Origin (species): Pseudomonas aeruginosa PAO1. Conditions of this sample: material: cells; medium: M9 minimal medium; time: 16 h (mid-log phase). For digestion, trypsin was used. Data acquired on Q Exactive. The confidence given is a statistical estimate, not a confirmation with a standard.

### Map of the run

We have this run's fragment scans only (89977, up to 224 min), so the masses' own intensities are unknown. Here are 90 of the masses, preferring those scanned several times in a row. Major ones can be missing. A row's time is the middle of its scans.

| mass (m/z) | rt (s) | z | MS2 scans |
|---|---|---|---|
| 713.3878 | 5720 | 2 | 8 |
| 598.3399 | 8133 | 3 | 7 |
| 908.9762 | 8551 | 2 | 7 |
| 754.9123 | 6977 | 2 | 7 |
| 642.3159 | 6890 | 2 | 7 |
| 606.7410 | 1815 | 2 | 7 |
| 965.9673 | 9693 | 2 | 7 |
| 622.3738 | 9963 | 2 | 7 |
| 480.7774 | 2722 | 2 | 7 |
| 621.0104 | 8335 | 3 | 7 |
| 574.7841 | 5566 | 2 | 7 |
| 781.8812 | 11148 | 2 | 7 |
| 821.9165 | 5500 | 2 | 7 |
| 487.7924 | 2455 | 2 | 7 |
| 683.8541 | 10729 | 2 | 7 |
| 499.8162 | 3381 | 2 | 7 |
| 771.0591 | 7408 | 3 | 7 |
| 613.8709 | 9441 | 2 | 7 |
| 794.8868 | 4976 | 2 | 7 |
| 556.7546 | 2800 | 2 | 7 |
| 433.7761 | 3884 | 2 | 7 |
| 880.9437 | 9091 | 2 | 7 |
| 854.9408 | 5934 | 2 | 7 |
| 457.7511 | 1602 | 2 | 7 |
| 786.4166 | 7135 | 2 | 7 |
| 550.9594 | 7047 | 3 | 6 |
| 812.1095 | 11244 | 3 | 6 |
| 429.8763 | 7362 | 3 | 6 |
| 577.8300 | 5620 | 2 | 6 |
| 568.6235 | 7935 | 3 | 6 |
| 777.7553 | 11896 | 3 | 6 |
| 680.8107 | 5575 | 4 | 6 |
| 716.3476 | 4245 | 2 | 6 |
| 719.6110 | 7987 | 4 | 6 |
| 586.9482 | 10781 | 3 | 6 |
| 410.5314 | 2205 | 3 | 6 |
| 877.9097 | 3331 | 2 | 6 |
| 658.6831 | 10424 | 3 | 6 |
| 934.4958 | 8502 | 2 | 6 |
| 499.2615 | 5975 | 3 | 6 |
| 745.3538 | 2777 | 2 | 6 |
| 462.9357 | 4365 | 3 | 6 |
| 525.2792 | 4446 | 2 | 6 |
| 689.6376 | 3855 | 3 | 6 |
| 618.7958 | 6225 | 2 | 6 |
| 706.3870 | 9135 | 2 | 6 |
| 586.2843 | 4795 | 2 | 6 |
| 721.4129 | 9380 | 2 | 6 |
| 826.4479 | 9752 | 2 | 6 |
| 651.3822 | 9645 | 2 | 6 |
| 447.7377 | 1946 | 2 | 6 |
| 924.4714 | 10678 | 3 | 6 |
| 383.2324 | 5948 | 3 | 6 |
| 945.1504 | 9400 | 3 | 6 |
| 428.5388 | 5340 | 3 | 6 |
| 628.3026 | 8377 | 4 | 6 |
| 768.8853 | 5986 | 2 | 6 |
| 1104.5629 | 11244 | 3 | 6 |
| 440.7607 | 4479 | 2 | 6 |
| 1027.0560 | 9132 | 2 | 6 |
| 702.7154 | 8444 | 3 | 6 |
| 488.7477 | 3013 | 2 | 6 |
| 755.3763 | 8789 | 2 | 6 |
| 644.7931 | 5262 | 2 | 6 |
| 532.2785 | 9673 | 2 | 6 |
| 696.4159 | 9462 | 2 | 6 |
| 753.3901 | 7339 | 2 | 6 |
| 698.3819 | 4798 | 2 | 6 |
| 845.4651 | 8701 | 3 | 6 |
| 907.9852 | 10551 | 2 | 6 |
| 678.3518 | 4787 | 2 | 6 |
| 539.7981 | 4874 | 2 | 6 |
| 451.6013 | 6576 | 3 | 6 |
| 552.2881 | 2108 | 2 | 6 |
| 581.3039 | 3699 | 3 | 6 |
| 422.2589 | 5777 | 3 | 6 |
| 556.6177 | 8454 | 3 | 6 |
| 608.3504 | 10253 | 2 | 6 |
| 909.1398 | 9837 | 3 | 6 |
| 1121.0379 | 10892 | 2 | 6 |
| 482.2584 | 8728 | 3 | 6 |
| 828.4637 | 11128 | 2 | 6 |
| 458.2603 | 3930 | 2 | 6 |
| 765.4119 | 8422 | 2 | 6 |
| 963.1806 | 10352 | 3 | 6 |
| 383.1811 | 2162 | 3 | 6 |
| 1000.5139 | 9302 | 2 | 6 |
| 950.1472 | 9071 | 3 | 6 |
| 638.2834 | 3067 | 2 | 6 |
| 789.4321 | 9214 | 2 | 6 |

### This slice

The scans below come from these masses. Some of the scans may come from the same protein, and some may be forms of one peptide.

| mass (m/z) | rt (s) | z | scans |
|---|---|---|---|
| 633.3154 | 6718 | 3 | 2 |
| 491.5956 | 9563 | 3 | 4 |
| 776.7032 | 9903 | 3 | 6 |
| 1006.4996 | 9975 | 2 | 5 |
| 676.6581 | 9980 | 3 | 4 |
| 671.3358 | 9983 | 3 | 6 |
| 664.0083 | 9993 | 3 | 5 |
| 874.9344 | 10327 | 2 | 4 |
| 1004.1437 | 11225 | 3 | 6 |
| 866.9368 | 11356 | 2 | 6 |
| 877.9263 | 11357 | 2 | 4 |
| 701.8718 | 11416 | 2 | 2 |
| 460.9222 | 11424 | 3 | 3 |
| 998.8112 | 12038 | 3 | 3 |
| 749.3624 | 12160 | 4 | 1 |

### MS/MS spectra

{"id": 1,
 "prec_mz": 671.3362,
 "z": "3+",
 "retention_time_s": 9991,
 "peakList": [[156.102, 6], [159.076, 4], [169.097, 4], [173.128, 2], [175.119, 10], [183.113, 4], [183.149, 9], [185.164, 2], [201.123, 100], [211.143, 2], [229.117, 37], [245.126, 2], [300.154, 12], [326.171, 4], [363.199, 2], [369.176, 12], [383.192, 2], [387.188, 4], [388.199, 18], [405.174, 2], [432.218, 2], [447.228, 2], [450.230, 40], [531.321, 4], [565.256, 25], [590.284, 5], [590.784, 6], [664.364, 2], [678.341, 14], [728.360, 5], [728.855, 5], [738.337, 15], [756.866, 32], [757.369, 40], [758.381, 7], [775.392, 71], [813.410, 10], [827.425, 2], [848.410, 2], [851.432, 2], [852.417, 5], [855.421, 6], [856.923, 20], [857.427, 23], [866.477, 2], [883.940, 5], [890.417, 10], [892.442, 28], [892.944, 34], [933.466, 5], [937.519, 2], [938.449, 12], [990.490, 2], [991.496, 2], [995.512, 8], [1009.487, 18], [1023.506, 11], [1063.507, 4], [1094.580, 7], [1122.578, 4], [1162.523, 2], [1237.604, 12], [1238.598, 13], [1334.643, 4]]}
Rank 1: unassigned

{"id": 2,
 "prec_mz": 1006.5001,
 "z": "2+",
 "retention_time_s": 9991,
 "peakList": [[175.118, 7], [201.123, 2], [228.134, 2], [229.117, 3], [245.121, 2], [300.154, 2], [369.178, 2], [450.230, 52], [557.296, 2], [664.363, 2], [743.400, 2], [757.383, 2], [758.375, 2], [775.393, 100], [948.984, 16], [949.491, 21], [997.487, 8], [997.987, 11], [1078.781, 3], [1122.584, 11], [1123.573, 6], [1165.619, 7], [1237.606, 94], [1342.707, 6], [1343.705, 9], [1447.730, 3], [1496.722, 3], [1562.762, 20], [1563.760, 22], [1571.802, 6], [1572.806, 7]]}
Rank 1: DIASLGIYPAVDPLDSTSR plus a sodium ion in place of a proton (+21.982 Da), site not determined (40%)
From: ATP synthase subunit beta (atpD, Q9HT20), if the peptide is right
Peak identities:
* 175.12 = y1 +R
* 450.23 = y4 +STS
* 775.39 = y7 +PLD
* 948.98 = y18++
* 229.12 = b2 +DI
* 300.15 = b3 +A
* 557.30 = b6 +SLG
* 1237.61 = b12
* 1447.73 = b14 +PL
* 1562.76 = b15 +D
* 245.12 = y2-NH3
* 757.38 = y7-H2O
* 369.18 = b4-H2O
* 201.12 = a2
* 997.49 = prec-H2O++
* 997.99 = prec-NH3++
* 949.49 = y18++ iso1
* 1563.76 = b15 iso1

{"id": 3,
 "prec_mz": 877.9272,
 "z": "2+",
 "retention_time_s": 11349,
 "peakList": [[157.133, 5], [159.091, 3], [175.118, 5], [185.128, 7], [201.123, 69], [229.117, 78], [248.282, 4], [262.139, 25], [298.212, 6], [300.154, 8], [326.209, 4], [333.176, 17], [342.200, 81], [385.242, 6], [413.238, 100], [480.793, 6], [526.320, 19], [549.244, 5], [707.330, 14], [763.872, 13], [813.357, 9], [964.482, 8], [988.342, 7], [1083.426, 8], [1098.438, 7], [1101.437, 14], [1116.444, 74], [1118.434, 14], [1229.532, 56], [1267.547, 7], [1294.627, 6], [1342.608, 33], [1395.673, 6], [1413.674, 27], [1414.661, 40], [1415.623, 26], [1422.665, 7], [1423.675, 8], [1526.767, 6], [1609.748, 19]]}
Rank 1: DIIAILGMDELSEADK plus a sodium ion in place of a proton (+21.982 Da), site not determined (90%)
From: ATP synthase subunit beta (atpD, Q9HT20)
Peak identities:
* 262.14 = y2 +DK
* 333.18 = y3 +A
* 549.24 = y5 +SE
* 813.36 = y7 +E[+21.9819]L
* 1116.44 = y10 +GMD
* 1229.53 = y11 +L
* 1342.61 = y12 +I
* 707.33 = y13++ +A
* 763.87 = y14++ +I
* 229.12 = b2 +DI
* 342.20 = b3 +I
* 413.24 = b4 +A
* 526.32 = b5 +I
* 1422.67 = b13
* 1098.44 = y10-H2O
* 201.12 = a2
* 385.24 = a4
* 157.13 = IA-CO internal
* 185.13 = IA internal
* 298.21 = IIA internal
* 1423.68 = b13 iso1

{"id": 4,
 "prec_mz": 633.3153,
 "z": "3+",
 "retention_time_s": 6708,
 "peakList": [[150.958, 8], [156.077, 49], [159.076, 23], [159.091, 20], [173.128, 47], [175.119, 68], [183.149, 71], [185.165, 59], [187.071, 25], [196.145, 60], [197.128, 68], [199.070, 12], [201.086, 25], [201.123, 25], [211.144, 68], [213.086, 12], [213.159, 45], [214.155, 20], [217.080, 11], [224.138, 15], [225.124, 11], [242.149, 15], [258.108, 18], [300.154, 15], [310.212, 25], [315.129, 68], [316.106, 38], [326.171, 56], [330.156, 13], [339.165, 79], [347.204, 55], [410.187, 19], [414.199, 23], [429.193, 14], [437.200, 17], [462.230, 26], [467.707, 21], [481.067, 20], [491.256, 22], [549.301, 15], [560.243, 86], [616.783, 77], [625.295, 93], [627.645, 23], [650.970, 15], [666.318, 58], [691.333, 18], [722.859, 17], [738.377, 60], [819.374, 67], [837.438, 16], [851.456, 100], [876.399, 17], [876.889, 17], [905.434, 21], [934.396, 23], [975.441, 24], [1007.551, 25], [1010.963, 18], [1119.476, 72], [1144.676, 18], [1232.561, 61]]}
Rank 1: QLDPLVIGQDH[+57.0215]YDTAR (90%)
From: ATP synthase subunit beta (atpD, Q9HT20)
Peak identities:
* 175.12 = y1 +R
* 347.20 = y3 +TA
* 462.23 = y4 +D
* 625.30 = y5 +Y
* 819.37 = y6 +H[+57.0215]
* 410.19 = y6++
* 934.40 = y7 +D
* 467.71 = y7++
* 1119.48 = y9 +GQ
* 560.24 = y9++
* 1232.56 = y10 +I
* 616.78 = y10++
* 666.32 = y11++ +V
* 722.86 = y12++ +L
* 242.15 = b2 +QL
* 224.14 = b2-H2O
* 225.12 = b2-NH3
* 339.17 = b3-H2O
* 437.20 = b4-NH3
* 549.30 = b5-H2O
* 214.16 = a2
* 627.65 = prec-NH3+++
* 183.15 = PL-CO internal
* 185.17 = LV-CO internal
* 199.07 = DT-H2O internal
* 211.14 = PL internal
* 213.09 = DP internal
* 213.16 = LV internal
* 217.08 = DT internal
* 310.21 = PLV internal
* 326.17 = LDP internal
* 414.20 = IGQD internal

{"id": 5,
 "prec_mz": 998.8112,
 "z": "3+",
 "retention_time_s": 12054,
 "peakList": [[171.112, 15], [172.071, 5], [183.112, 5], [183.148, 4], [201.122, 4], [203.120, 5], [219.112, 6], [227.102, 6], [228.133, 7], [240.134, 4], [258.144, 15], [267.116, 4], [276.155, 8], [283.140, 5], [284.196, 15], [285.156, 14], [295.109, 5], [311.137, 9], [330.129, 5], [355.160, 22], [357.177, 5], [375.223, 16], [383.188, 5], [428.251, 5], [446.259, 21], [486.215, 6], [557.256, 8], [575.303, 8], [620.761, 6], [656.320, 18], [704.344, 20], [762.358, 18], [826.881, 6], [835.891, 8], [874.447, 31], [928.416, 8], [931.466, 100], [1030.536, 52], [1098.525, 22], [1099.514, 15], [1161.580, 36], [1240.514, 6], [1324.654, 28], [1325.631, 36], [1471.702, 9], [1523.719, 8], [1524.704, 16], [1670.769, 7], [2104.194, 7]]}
Rank 1: GILNGDYDHLPEQAFYMVGGIEEAVEK (99%)
From: ATP synthase subunit beta (atpD, Q9HT20)
Peak identities:
* 276.16 = y2 +EK
* 375.22 = y3 +V
* 446.26 = y4 +A
* 575.30 = y5 +E
* 704.34 = y6 +E
* 874.45 = y8 +GI
* 931.47 = y9 +G
* 1030.54 = y10 +V
* 1161.58 = y11 +M
* 1324.65 = y12 +Y
* 1471.70 = y13 +F
* 171.11 = b2 +GI
* 284.20 = b3 +L
* 1098.53 = b10
* 1523.72 = b14
* 762.36 = b14++
* 1670.77 = b15 +F
* 835.89 = b15++
* 258.14 = y2-H2O
* 428.25 = y4-H2O
* 826.88 = b15-H2O++
* 172.07 = NG internal
* 219.11 = AF internal
* 227.10 = PE internal
* 228.13 = LN internal
* 267.12 = YM-CO internal
* 285.16 = LNG internal
* 295.11 = YM internal
* 311.14 = FY internal
* 330.13 = EEA internal
* 355.16 = PEQ internal
* 357.18 = GGIE internal

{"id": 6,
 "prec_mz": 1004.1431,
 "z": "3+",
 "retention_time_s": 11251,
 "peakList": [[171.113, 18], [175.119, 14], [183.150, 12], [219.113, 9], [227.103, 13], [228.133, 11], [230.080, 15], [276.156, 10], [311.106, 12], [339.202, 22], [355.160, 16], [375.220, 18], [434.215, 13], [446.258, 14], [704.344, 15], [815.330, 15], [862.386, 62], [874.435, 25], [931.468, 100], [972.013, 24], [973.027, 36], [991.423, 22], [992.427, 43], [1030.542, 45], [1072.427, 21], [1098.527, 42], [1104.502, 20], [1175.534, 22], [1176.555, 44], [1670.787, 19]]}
Compared with scan 5, this peptide measures about 16.00 Da heavier. The peaks in common include that scan's b15, y2, y3, y4, y6, y8, y9 and y10.
Rank 1: GILNGDYDHLPEQAFYM[+15.9949]VGGIEEAVEK (90%)
From: ATP synthase subunit beta (atpD, Q9HT20)
Peak identities:
* 276.16 = y2 +EK
* 375.22 = y3 +V
* 446.26 = y4 +A
* 704.34 = y6 +EE
* 874.44 = y8 +GI
* 931.47 = y9 +G
* 1030.54 = y10 +V
* 171.11 = b2 +GI
* 1098.53 = b10
* 1670.79 = b15
* 219.11 = AF internal
* 227.10 = PE internal
* 228.13 = LN internal
* 311.11 = YM[+15.9949] internal
* 355.16 = PEQ internal

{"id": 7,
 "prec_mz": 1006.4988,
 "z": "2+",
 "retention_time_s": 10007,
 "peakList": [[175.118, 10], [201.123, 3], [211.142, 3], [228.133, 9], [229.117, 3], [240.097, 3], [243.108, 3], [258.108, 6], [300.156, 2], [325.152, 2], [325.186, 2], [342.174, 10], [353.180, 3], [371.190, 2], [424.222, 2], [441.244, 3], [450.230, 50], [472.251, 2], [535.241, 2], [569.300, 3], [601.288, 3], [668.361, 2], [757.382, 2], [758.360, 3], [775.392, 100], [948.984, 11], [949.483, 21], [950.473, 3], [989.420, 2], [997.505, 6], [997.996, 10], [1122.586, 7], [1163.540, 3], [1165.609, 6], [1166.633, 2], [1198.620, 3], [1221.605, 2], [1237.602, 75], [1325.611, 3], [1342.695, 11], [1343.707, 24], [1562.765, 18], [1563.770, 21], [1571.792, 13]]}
Rank 1: no reliable match

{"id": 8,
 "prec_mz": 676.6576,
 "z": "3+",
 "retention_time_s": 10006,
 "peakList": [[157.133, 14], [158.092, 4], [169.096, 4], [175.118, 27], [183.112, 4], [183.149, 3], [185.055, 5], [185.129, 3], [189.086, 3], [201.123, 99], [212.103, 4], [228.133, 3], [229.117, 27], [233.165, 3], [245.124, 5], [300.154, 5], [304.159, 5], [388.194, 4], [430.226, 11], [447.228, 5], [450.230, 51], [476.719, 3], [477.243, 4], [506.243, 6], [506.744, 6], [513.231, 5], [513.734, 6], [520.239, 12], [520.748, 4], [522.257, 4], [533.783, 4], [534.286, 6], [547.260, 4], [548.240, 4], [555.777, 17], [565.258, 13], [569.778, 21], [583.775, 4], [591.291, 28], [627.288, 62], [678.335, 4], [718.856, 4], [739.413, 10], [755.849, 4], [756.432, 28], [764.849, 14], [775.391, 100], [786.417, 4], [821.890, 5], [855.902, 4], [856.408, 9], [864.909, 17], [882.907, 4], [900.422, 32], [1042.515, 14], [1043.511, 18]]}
Rank 1: DIASLGIYPAVDPLDSTSR and a calcium ion in place of two protons (+37.947 Da), position not fixed by the fragments (40%)
From: ATP synthase subunit beta (atpD, Q9HT20), if the peptide is right
Peak identities:
* 175.12 = y1 +R
* 450.23 = y4 +STS
* 565.26 = y5 +D
* 678.34 = y6 +L
* 775.39 = y7 +P
* 388.19 = y7++
* 764.85 = y14++
* 864.91 = y16++ +SL
* 900.42 = y17++ +A
* 229.12 = b2 +DI
* 300.15 = b3 +A
* 158.09 = y1-NH3
* 245.12 = y2-NH3
* 755.85 = y14-H2O++
* 855.90 = y16-H2O++
* 201.12 = a2
* 157.13 = IA-CO internal
* 169.10 = PA internal
* 185.13 = IA internal
* 189.09 = ST internal

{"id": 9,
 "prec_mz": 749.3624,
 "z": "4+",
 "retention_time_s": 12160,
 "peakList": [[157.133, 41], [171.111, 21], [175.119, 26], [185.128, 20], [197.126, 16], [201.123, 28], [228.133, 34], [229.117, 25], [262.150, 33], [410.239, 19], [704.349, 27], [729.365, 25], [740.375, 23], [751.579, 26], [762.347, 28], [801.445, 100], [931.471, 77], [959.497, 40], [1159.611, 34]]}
Same neutral mass as scan 5, at another charge, but 2 min later. Recurring here: scan 5's b2, b14++, y6 and y9.
Rank 1: GILNGDYDHLPEQAFYMVGGIEEAVEK (60%)
From: ATP synthase subunit beta (atpD, Q9HT20), if the peptide is right
Peak identities:
* 704.35 = y6
* 931.47 = y9 +GGI
* 171.11 = b2 +GI
* 762.35 = b14++
* 228.13 = GGI internal

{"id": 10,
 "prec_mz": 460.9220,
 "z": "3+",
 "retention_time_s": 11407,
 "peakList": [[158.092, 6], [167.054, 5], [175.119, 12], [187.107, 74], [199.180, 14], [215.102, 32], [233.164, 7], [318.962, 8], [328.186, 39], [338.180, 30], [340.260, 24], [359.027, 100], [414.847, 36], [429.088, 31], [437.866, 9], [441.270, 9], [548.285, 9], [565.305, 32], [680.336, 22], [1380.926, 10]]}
Rank 1: DVLLFIDNIYR (99%)
From: ATP synthase subunit beta (atpD, Q9HT20)
Peak identities:
* 175.12 = y1 +R
* 338.18 = y2 +Y
* 565.31 = y4 +NI
* 680.34 = y5 +D
* 215.10 = b2 +DV
* 328.19 = b3 +L
* 441.27 = b4 +L
* 158.09 = y1-NH3
* 548.29 = y4-NH3
* 187.11 = a2

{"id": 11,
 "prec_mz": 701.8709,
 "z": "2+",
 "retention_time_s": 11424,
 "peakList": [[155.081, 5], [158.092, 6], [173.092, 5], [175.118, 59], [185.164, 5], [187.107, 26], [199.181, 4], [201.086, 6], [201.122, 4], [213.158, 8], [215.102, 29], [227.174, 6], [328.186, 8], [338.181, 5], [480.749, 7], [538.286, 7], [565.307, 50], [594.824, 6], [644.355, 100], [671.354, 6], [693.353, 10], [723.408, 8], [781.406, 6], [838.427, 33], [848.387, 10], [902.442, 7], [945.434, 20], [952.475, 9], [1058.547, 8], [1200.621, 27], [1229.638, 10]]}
Relative to scan 10, this peptide measures about 21.98 Da heavier. The peaks in common include scan 10's b2, b3, y1, y2 and y4.
Rank 1: DVLLFIDNIYR plus a sodium ion in place of a proton (+21.982 Da), site not determined (90%)
From: ATP synthase subunit beta (atpD, Q9HT20)
Peak identities:
* 175.12 = y1 +R
* 338.18 = y2 +Y
* 565.31 = y4 +NI
* 594.82 = y9++
* 644.36 = y10++ +V
* 215.10 = b2 +DV
* 328.19 = b3 +L
* 838.43 = b7
* 952.48 = b8 +N
* 158.09 = y1-NH3
* 945.43 = y7-NH3
* 187.11 = a2
* 693.35 = prec-NH3++
* 185.16 = VL-CO internal
* 199.18 = LL-CO internal
* 213.16 = VL internal
* 227.17 = LL internal

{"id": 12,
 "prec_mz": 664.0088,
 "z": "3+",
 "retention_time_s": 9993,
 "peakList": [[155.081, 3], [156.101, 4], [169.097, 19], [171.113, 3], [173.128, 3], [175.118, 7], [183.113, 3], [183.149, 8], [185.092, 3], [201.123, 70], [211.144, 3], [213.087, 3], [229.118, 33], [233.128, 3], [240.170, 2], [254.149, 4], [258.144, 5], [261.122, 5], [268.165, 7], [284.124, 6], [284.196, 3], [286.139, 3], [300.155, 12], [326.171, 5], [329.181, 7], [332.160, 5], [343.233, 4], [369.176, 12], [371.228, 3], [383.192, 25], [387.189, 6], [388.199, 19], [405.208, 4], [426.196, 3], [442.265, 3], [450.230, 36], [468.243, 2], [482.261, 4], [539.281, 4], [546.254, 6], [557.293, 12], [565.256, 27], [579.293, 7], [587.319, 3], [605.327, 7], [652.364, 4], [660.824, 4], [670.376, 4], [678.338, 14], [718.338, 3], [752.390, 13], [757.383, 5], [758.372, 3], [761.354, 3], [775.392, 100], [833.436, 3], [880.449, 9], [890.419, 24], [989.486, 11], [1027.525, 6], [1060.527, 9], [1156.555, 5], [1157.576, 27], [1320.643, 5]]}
Rank 1: DIASLGIYPAVDPLDSTSR (99%)
From: ATP synthase subunit beta (atpD, Q9HT20)
Peak identities:
* 175.12 = y1 +R
* 450.23 = y4 +STS
* 565.26 = y5 +D
* 678.34 = y6 +L
* 775.39 = y7 +P
* 388.20 = y7++
* 890.42 = y8 +D
* 989.49 = y9 +V
* 1060.53 = y10 +A
* 1157.58 = y11 +P
* 579.29 = y11++
* 1320.64 = y12 +Y
* 660.82 = y12++
* 229.12 = b2 +DI
* 300.16 = b3 +A
* 387.19 = b4 +S
* 557.29 = b6 +LG
* 670.38 = b7 +I
* 833.44 = b8 +Y
* 757.38 = y7-H2O
* 758.37 = y7-NH3
* 369.18 = b4-H2O
* 482.26 = b5-H2O
* 539.28 = b6-H2O
* 652.36 = b7-H2O
* 201.12 = a2
* 169.10 = PA internal
* 171.11 = LG internal
* 183.15 = PL-CO internal
* 185.09 = DP-CO internal
* 211.14 = PL internal
* 213.09 = DP internal
* 233.13 = YP-CO internal
* 258.14 = SLG internal
* 261.12 = YP internal
* 268.17 = PAV internal
* 284.20 = LGI internal
* 286.14 = AVD internal
* 326.17 = DPL internal
* 329.18 = ASLG internal
* 332.16 = YPA internal
* 371.23 = SLGI internal
* 383.19 = PAVD internal

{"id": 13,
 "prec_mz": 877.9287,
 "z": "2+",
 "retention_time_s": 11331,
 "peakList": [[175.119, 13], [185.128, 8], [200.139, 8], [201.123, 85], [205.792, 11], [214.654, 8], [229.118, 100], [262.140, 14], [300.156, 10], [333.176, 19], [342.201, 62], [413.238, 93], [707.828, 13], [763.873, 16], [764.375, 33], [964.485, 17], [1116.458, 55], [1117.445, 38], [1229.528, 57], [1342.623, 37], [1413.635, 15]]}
The same precursor as scan 3 and at about the same time. A modification may sit on another residue here, which would move the fragments between the two sites. The peaks in common include scan 3's b3, b4, y2, y3, y10, y11, y12 and y14++.
Rank 1: DIIAILGMDELSEADK + a sodium ion in place of a proton (+21.982 Da) (site open) (90%)
From: ATP synthase subunit beta (atpD, Q9HT20)
Peak identities:
* 262.14 = y2 +DK
* 333.18 = y3 +A
* 1116.46 = y10
* 1229.53 = y11 +L
* 1342.62 = y12 +I
* 1413.64 = y13 +A
* 763.87 = y14++ +I
* 229.12 = b2 +DI
* 342.20 = b3 +I
* 413.24 = b4 +A
* 964.49 = b9
* 201.12 = a2
* 185.13 = IA internal

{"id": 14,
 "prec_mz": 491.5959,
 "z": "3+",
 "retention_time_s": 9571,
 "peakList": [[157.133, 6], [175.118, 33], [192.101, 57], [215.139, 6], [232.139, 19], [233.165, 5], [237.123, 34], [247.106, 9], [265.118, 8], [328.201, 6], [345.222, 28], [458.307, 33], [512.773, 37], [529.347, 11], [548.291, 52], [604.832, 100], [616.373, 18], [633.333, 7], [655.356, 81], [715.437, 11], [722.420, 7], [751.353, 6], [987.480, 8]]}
Rank 1: YTLAGTEVSALLGR and a sodium ion in place of a proton (+21.982 Da), position not fixed by the fragments (90%)
From: ATP synthase subunit beta (atpD, Q9HT20)
Peak identities:
* 175.12 = y1 +R
* 232.14 = y2 +G
* 345.22 = y3 +L
* 458.31 = y4 +L
* 529.35 = y5 +A
* 616.37 = y6 +S
* 715.44 = y7 +V
* 512.77 = y10++ +GTE[+21.9819]
* 548.29 = y11++ +A
* 604.83 = y12++ +L
* 655.36 = y13++ +T
* 265.12 = b2 +YT
* 328.20 = y3-NH3
* 247.11 = b2-H2O
* 237.12 = a2
* 215.14 = TL internal

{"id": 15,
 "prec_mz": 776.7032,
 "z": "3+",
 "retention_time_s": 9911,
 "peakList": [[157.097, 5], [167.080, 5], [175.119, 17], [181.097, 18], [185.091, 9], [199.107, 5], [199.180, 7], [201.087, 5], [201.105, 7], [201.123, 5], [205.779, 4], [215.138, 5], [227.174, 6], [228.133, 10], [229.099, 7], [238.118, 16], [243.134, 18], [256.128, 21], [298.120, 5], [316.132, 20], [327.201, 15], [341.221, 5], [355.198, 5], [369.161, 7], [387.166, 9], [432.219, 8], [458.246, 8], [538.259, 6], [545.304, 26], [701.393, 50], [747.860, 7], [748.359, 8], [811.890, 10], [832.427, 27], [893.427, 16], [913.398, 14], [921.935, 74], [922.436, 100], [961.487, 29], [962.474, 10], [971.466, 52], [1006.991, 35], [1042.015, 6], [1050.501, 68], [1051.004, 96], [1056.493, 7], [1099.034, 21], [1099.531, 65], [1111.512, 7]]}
Rank 1: MPSAVGYQPTLAEEMGVLQER + a sodium ion in place of a proton (+21.982 Da) (site open) (90%)
From: ATP synthase subunit beta (atpD, Q9HT20)
Peak identities:
* 175.12 = y1 +R
* 432.22 = y3 +QE
* 545.30 = y4 +L
* 701.39 = y6 +GV
* 832.43 = y7 +M
* 961.49 = y8 +E
* 747.86 = y13++
* 811.89 = y14++ +Q
* 893.43 = y15++ +Y
* 921.94 = y16++ +G
* 971.47 = y17++ +V
* 1006.99 = y18++ +A
* 1050.50 = y19++ +S
* 1099.03 = y20++ +P
* 229.10 = b2 +MP
* 316.13 = b3 +S
* 387.17 = b4 +A
* 962.47 = y17-H2O++
* 298.12 = b3-H2O
* 369.16 = b4-H2O
* 201.11 = a2
* 157.10 = VG internal
* 167.08 = PS-H2O internal
* 181.10 = PT-H2O internal
* 185.09 = PS internal
* 199.11 = PT internal
* 215.14 = TL internal
* 228.13 = AVG internal
* 238.12 = PSA-H2O internal
* 256.13 = PSA internal
* 341.22 = VLQ internal
* 355.20 = PSAV internal
* 748.36 = y13++ iso1
* 922.44 = y16++ iso1
* 1051.00 = y19++ iso1

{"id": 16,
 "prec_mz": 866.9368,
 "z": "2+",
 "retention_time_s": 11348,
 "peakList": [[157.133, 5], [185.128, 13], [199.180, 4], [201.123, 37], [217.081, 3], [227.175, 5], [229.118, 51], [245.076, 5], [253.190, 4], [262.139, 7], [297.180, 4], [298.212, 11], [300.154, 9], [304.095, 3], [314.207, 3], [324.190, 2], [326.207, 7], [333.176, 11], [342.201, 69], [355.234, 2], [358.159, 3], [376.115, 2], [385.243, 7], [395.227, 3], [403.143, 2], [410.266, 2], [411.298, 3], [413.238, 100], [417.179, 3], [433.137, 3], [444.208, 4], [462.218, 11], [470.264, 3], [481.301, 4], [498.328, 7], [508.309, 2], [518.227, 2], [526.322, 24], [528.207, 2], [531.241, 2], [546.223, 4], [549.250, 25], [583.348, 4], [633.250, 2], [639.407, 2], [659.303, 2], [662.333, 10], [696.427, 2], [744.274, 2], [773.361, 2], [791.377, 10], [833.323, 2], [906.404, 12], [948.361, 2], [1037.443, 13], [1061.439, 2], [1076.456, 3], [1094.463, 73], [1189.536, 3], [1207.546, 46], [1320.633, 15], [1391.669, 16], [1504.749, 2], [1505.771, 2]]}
Compared with scan 3, the neutral mass is about 21.98 Da lighter. The peaks in common include that scan's b2, b3, b4, b5, y2, y3 and y5. Moved by the same mass: that scan's y7 to 791.38, y10 to 1094.46, y11 to 1207.55, y12 to 1320.63.
Rank 1: DIIAILGMDELSEADK (99%)
From: ATP synthase subunit beta (atpD, Q9HT20)
Peak identities:
* 262.14 = y2 +DK
* 333.18 = y3 +A
* 462.22 = y4 +E
* 549.25 = y5 +S
* 662.33 = y6 +L
* 791.38 = y7 +E
* 906.40 = y8 +D
* 1037.44 = y9 +M
* 1094.46 = y10 +G
* 1207.55 = y11 +L
* 1320.63 = y12 +I
* 1391.67 = y13 +A
* 1504.75 = y14 +I
* 229.12 = b2 +DI
* 342.20 = b3 +I
* 413.24 = b4 +A
* 526.32 = b5 +I
* 639.41 = b6 +L
* 696.43 = b7 +G
* 444.21 = y4-H2O
* 531.24 = y5-H2O
* 773.36 = y7-H2O
* 1076.46 = y10-H2O
* 1189.54 = y11-H2O
* 324.19 = b3-H2O
* 395.23 = b4-H2O
* 508.31 = b5-H2O
* 201.12 = a2
* 314.21 = a3
* 385.24 = a4
* 498.33 = a5
* 157.13 = IA-CO internal
* 185.13 = IA internal
* 199.18 = II-CO internal
* 217.08 = SE internal
* 227.18 = II internal
* 245.08 = DE internal
* 298.21 = IIA internal
* 304.10 = GMD internal
* 355.23 = AILG internal
* 358.16 = DEL internal
* 376.12 = MDE internal
* 403.14 = SEAD internal
* 411.30 = IIAI internal
* 417.18 = LGMD internal
* 433.14 = GMDE internal

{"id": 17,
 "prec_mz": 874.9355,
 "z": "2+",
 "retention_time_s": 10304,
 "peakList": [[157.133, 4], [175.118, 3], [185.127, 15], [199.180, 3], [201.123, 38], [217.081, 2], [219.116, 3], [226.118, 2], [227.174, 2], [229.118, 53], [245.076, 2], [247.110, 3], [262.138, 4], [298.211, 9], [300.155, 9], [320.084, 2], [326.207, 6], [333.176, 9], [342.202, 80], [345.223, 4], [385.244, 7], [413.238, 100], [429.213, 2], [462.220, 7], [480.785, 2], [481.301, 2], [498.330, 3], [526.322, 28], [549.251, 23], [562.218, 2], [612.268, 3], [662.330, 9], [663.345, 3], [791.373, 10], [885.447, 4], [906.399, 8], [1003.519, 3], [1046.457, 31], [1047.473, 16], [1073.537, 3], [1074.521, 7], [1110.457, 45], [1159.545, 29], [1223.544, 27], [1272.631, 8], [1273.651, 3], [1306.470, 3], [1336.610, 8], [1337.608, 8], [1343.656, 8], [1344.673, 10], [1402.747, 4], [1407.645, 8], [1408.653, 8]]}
Relative to scan 16, the neutral mass is about 16.00 Da heavier. The peaks in common include scan 16's b5, y2, y3, y4, y5, y6, y7 and y8. Shifted by that mass: that scan's y10 to 1110.46, y11 to 1223.54, y12 to 1336.61, y13 to 1407.65.
Rank 1: DIIAILGM[+15.9949]DELSEADK (99%)
From: ATP synthase subunit beta (atpD, Q9HT20)
Peak identities:
* 262.14 = y2 +DK
* 333.18 = y3 +A
* 462.22 = y4 +E
* 549.25 = y5 +S
* 662.33 = y6 +L
* 791.37 = y7 +E
* 906.40 = y8 +D
* 1110.46 = y10 +GM[+15.9949]
* 1223.54 = y11 +L
* 612.27 = y11++
* 1336.61 = y12 +I
* 1407.65 = y13 +A
* 229.12 = b2 +DI
* 342.20 = b3 +I
* 413.24 = b4 +A
* 526.32 = b5 +I
* 1046.46 = y10-CH4SO
* 1159.55 = y11-CH4SO
* 1272.63 = y12-CH4SO
* 1343.66 = y13-CH4SO
* 201.12 = a2
* 385.24 = a4
* 498.33 = a5
* 157.13 = IA-CO internal
* 185.13 = IA internal
* 199.18 = II-CO internal
* 217.08 = SE internal
* 227.17 = II internal
* 245.08 = DE internal
* 298.21 = IIA internal
* 1337.61 = y12 iso1
* 1408.65 = y13 iso1

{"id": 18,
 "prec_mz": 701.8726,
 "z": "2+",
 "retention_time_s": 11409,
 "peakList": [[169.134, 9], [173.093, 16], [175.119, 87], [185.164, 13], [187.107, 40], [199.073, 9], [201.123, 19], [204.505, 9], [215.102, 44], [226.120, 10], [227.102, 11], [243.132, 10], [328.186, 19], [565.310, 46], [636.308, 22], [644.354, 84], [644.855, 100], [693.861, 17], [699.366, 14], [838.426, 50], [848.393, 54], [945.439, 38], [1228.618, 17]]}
Same precursor as scan 11 and at about the same time. Recurring here: scan 11's b2, b3, b7, y1, y4 and y10++.
Rank 1: DVLLFIDNIYR + a sodium ion in place of a proton (+21.982 Da) (site open) (90%)
From: ATP synthase subunit beta (atpD, Q9HT20)
Peak identities:
* 175.12 = y1 +R
* 565.31 = y4 +NIY
* 644.35 = y10++
* 215.10 = b2 +DV
* 328.19 = b3 +L
* 838.43 = b7
* 1228.62 = b10 +NIY
* 945.44 = y7-NH3
* 187.11 = a2
* 644.86 = y10++ iso1

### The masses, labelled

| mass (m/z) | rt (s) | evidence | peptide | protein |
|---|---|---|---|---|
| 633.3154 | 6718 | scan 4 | QLDPLVIGQDH[+57.0215]YDTAR | atpD |
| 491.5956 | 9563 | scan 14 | YTLAGTEVSALLGR, carrying a sodium ion in place of a proton (+21.982 Da) at an undetermined site | atpD |
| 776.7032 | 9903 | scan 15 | MPSAVGYQPTLAEEMGVLQER with a sodium ion in place of a proton (+21.982 Da) (unlocalised) | atpD |
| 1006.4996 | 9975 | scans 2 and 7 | DIASLGIYPAVDPLDSTSR with a sodium ion in place of a proton (+21.982 Da) (unlocalised) (only a guess) | atpD, if the peptide is right |
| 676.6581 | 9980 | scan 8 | DIASLGIYPAVDPLDSTSR plus a calcium ion in place of two protons (+37.947 Da), site not determined (only a guess) | atpD, if the peptide is right |
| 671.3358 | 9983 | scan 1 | unknown | - |
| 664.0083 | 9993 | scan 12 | DIASLGIYPAVDPLDSTSR | atpD |
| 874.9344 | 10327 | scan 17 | DIIAILGM[+15.9949]DELSEADK | atpD |
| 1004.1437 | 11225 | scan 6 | GILNGDYDHLPEQAFYM[+15.9949]VGGIEEAVEK | atpD |
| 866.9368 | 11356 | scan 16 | DIIAILGMDELSEADK | atpD |
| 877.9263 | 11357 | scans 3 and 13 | DIIAILGMDELSEADK and a sodium ion in place of a proton (+21.982 Da), position not fixed by the fragments | atpD |
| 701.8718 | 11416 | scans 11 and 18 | DVLLFIDNIYR plus a sodium ion in place of a proton (+21.982 Da), site not determined | atpD |
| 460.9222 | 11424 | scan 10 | DVLLFIDNIYR | atpD |
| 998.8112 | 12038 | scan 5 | GILNGDYDHLPEQAFYMVGGIEEAVEK | atpD |
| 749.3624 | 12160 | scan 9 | GILNGDYDHLPEQAFYMVGGIEEAVEK (uncertain) | atpD, if the peptide is right |

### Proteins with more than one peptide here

- Scans 3, 4, 5, 6, 10, 11, 12, 13, 14, 15, 16, 17 and 18: 7 peptides of ATP synthase subunit beta (atpD, Q9HT20). These scans cover residues 235-280, 323-357, 371-386 and 428-454 of its 458 residues. Scans 2, 8 and 9 may belong here too.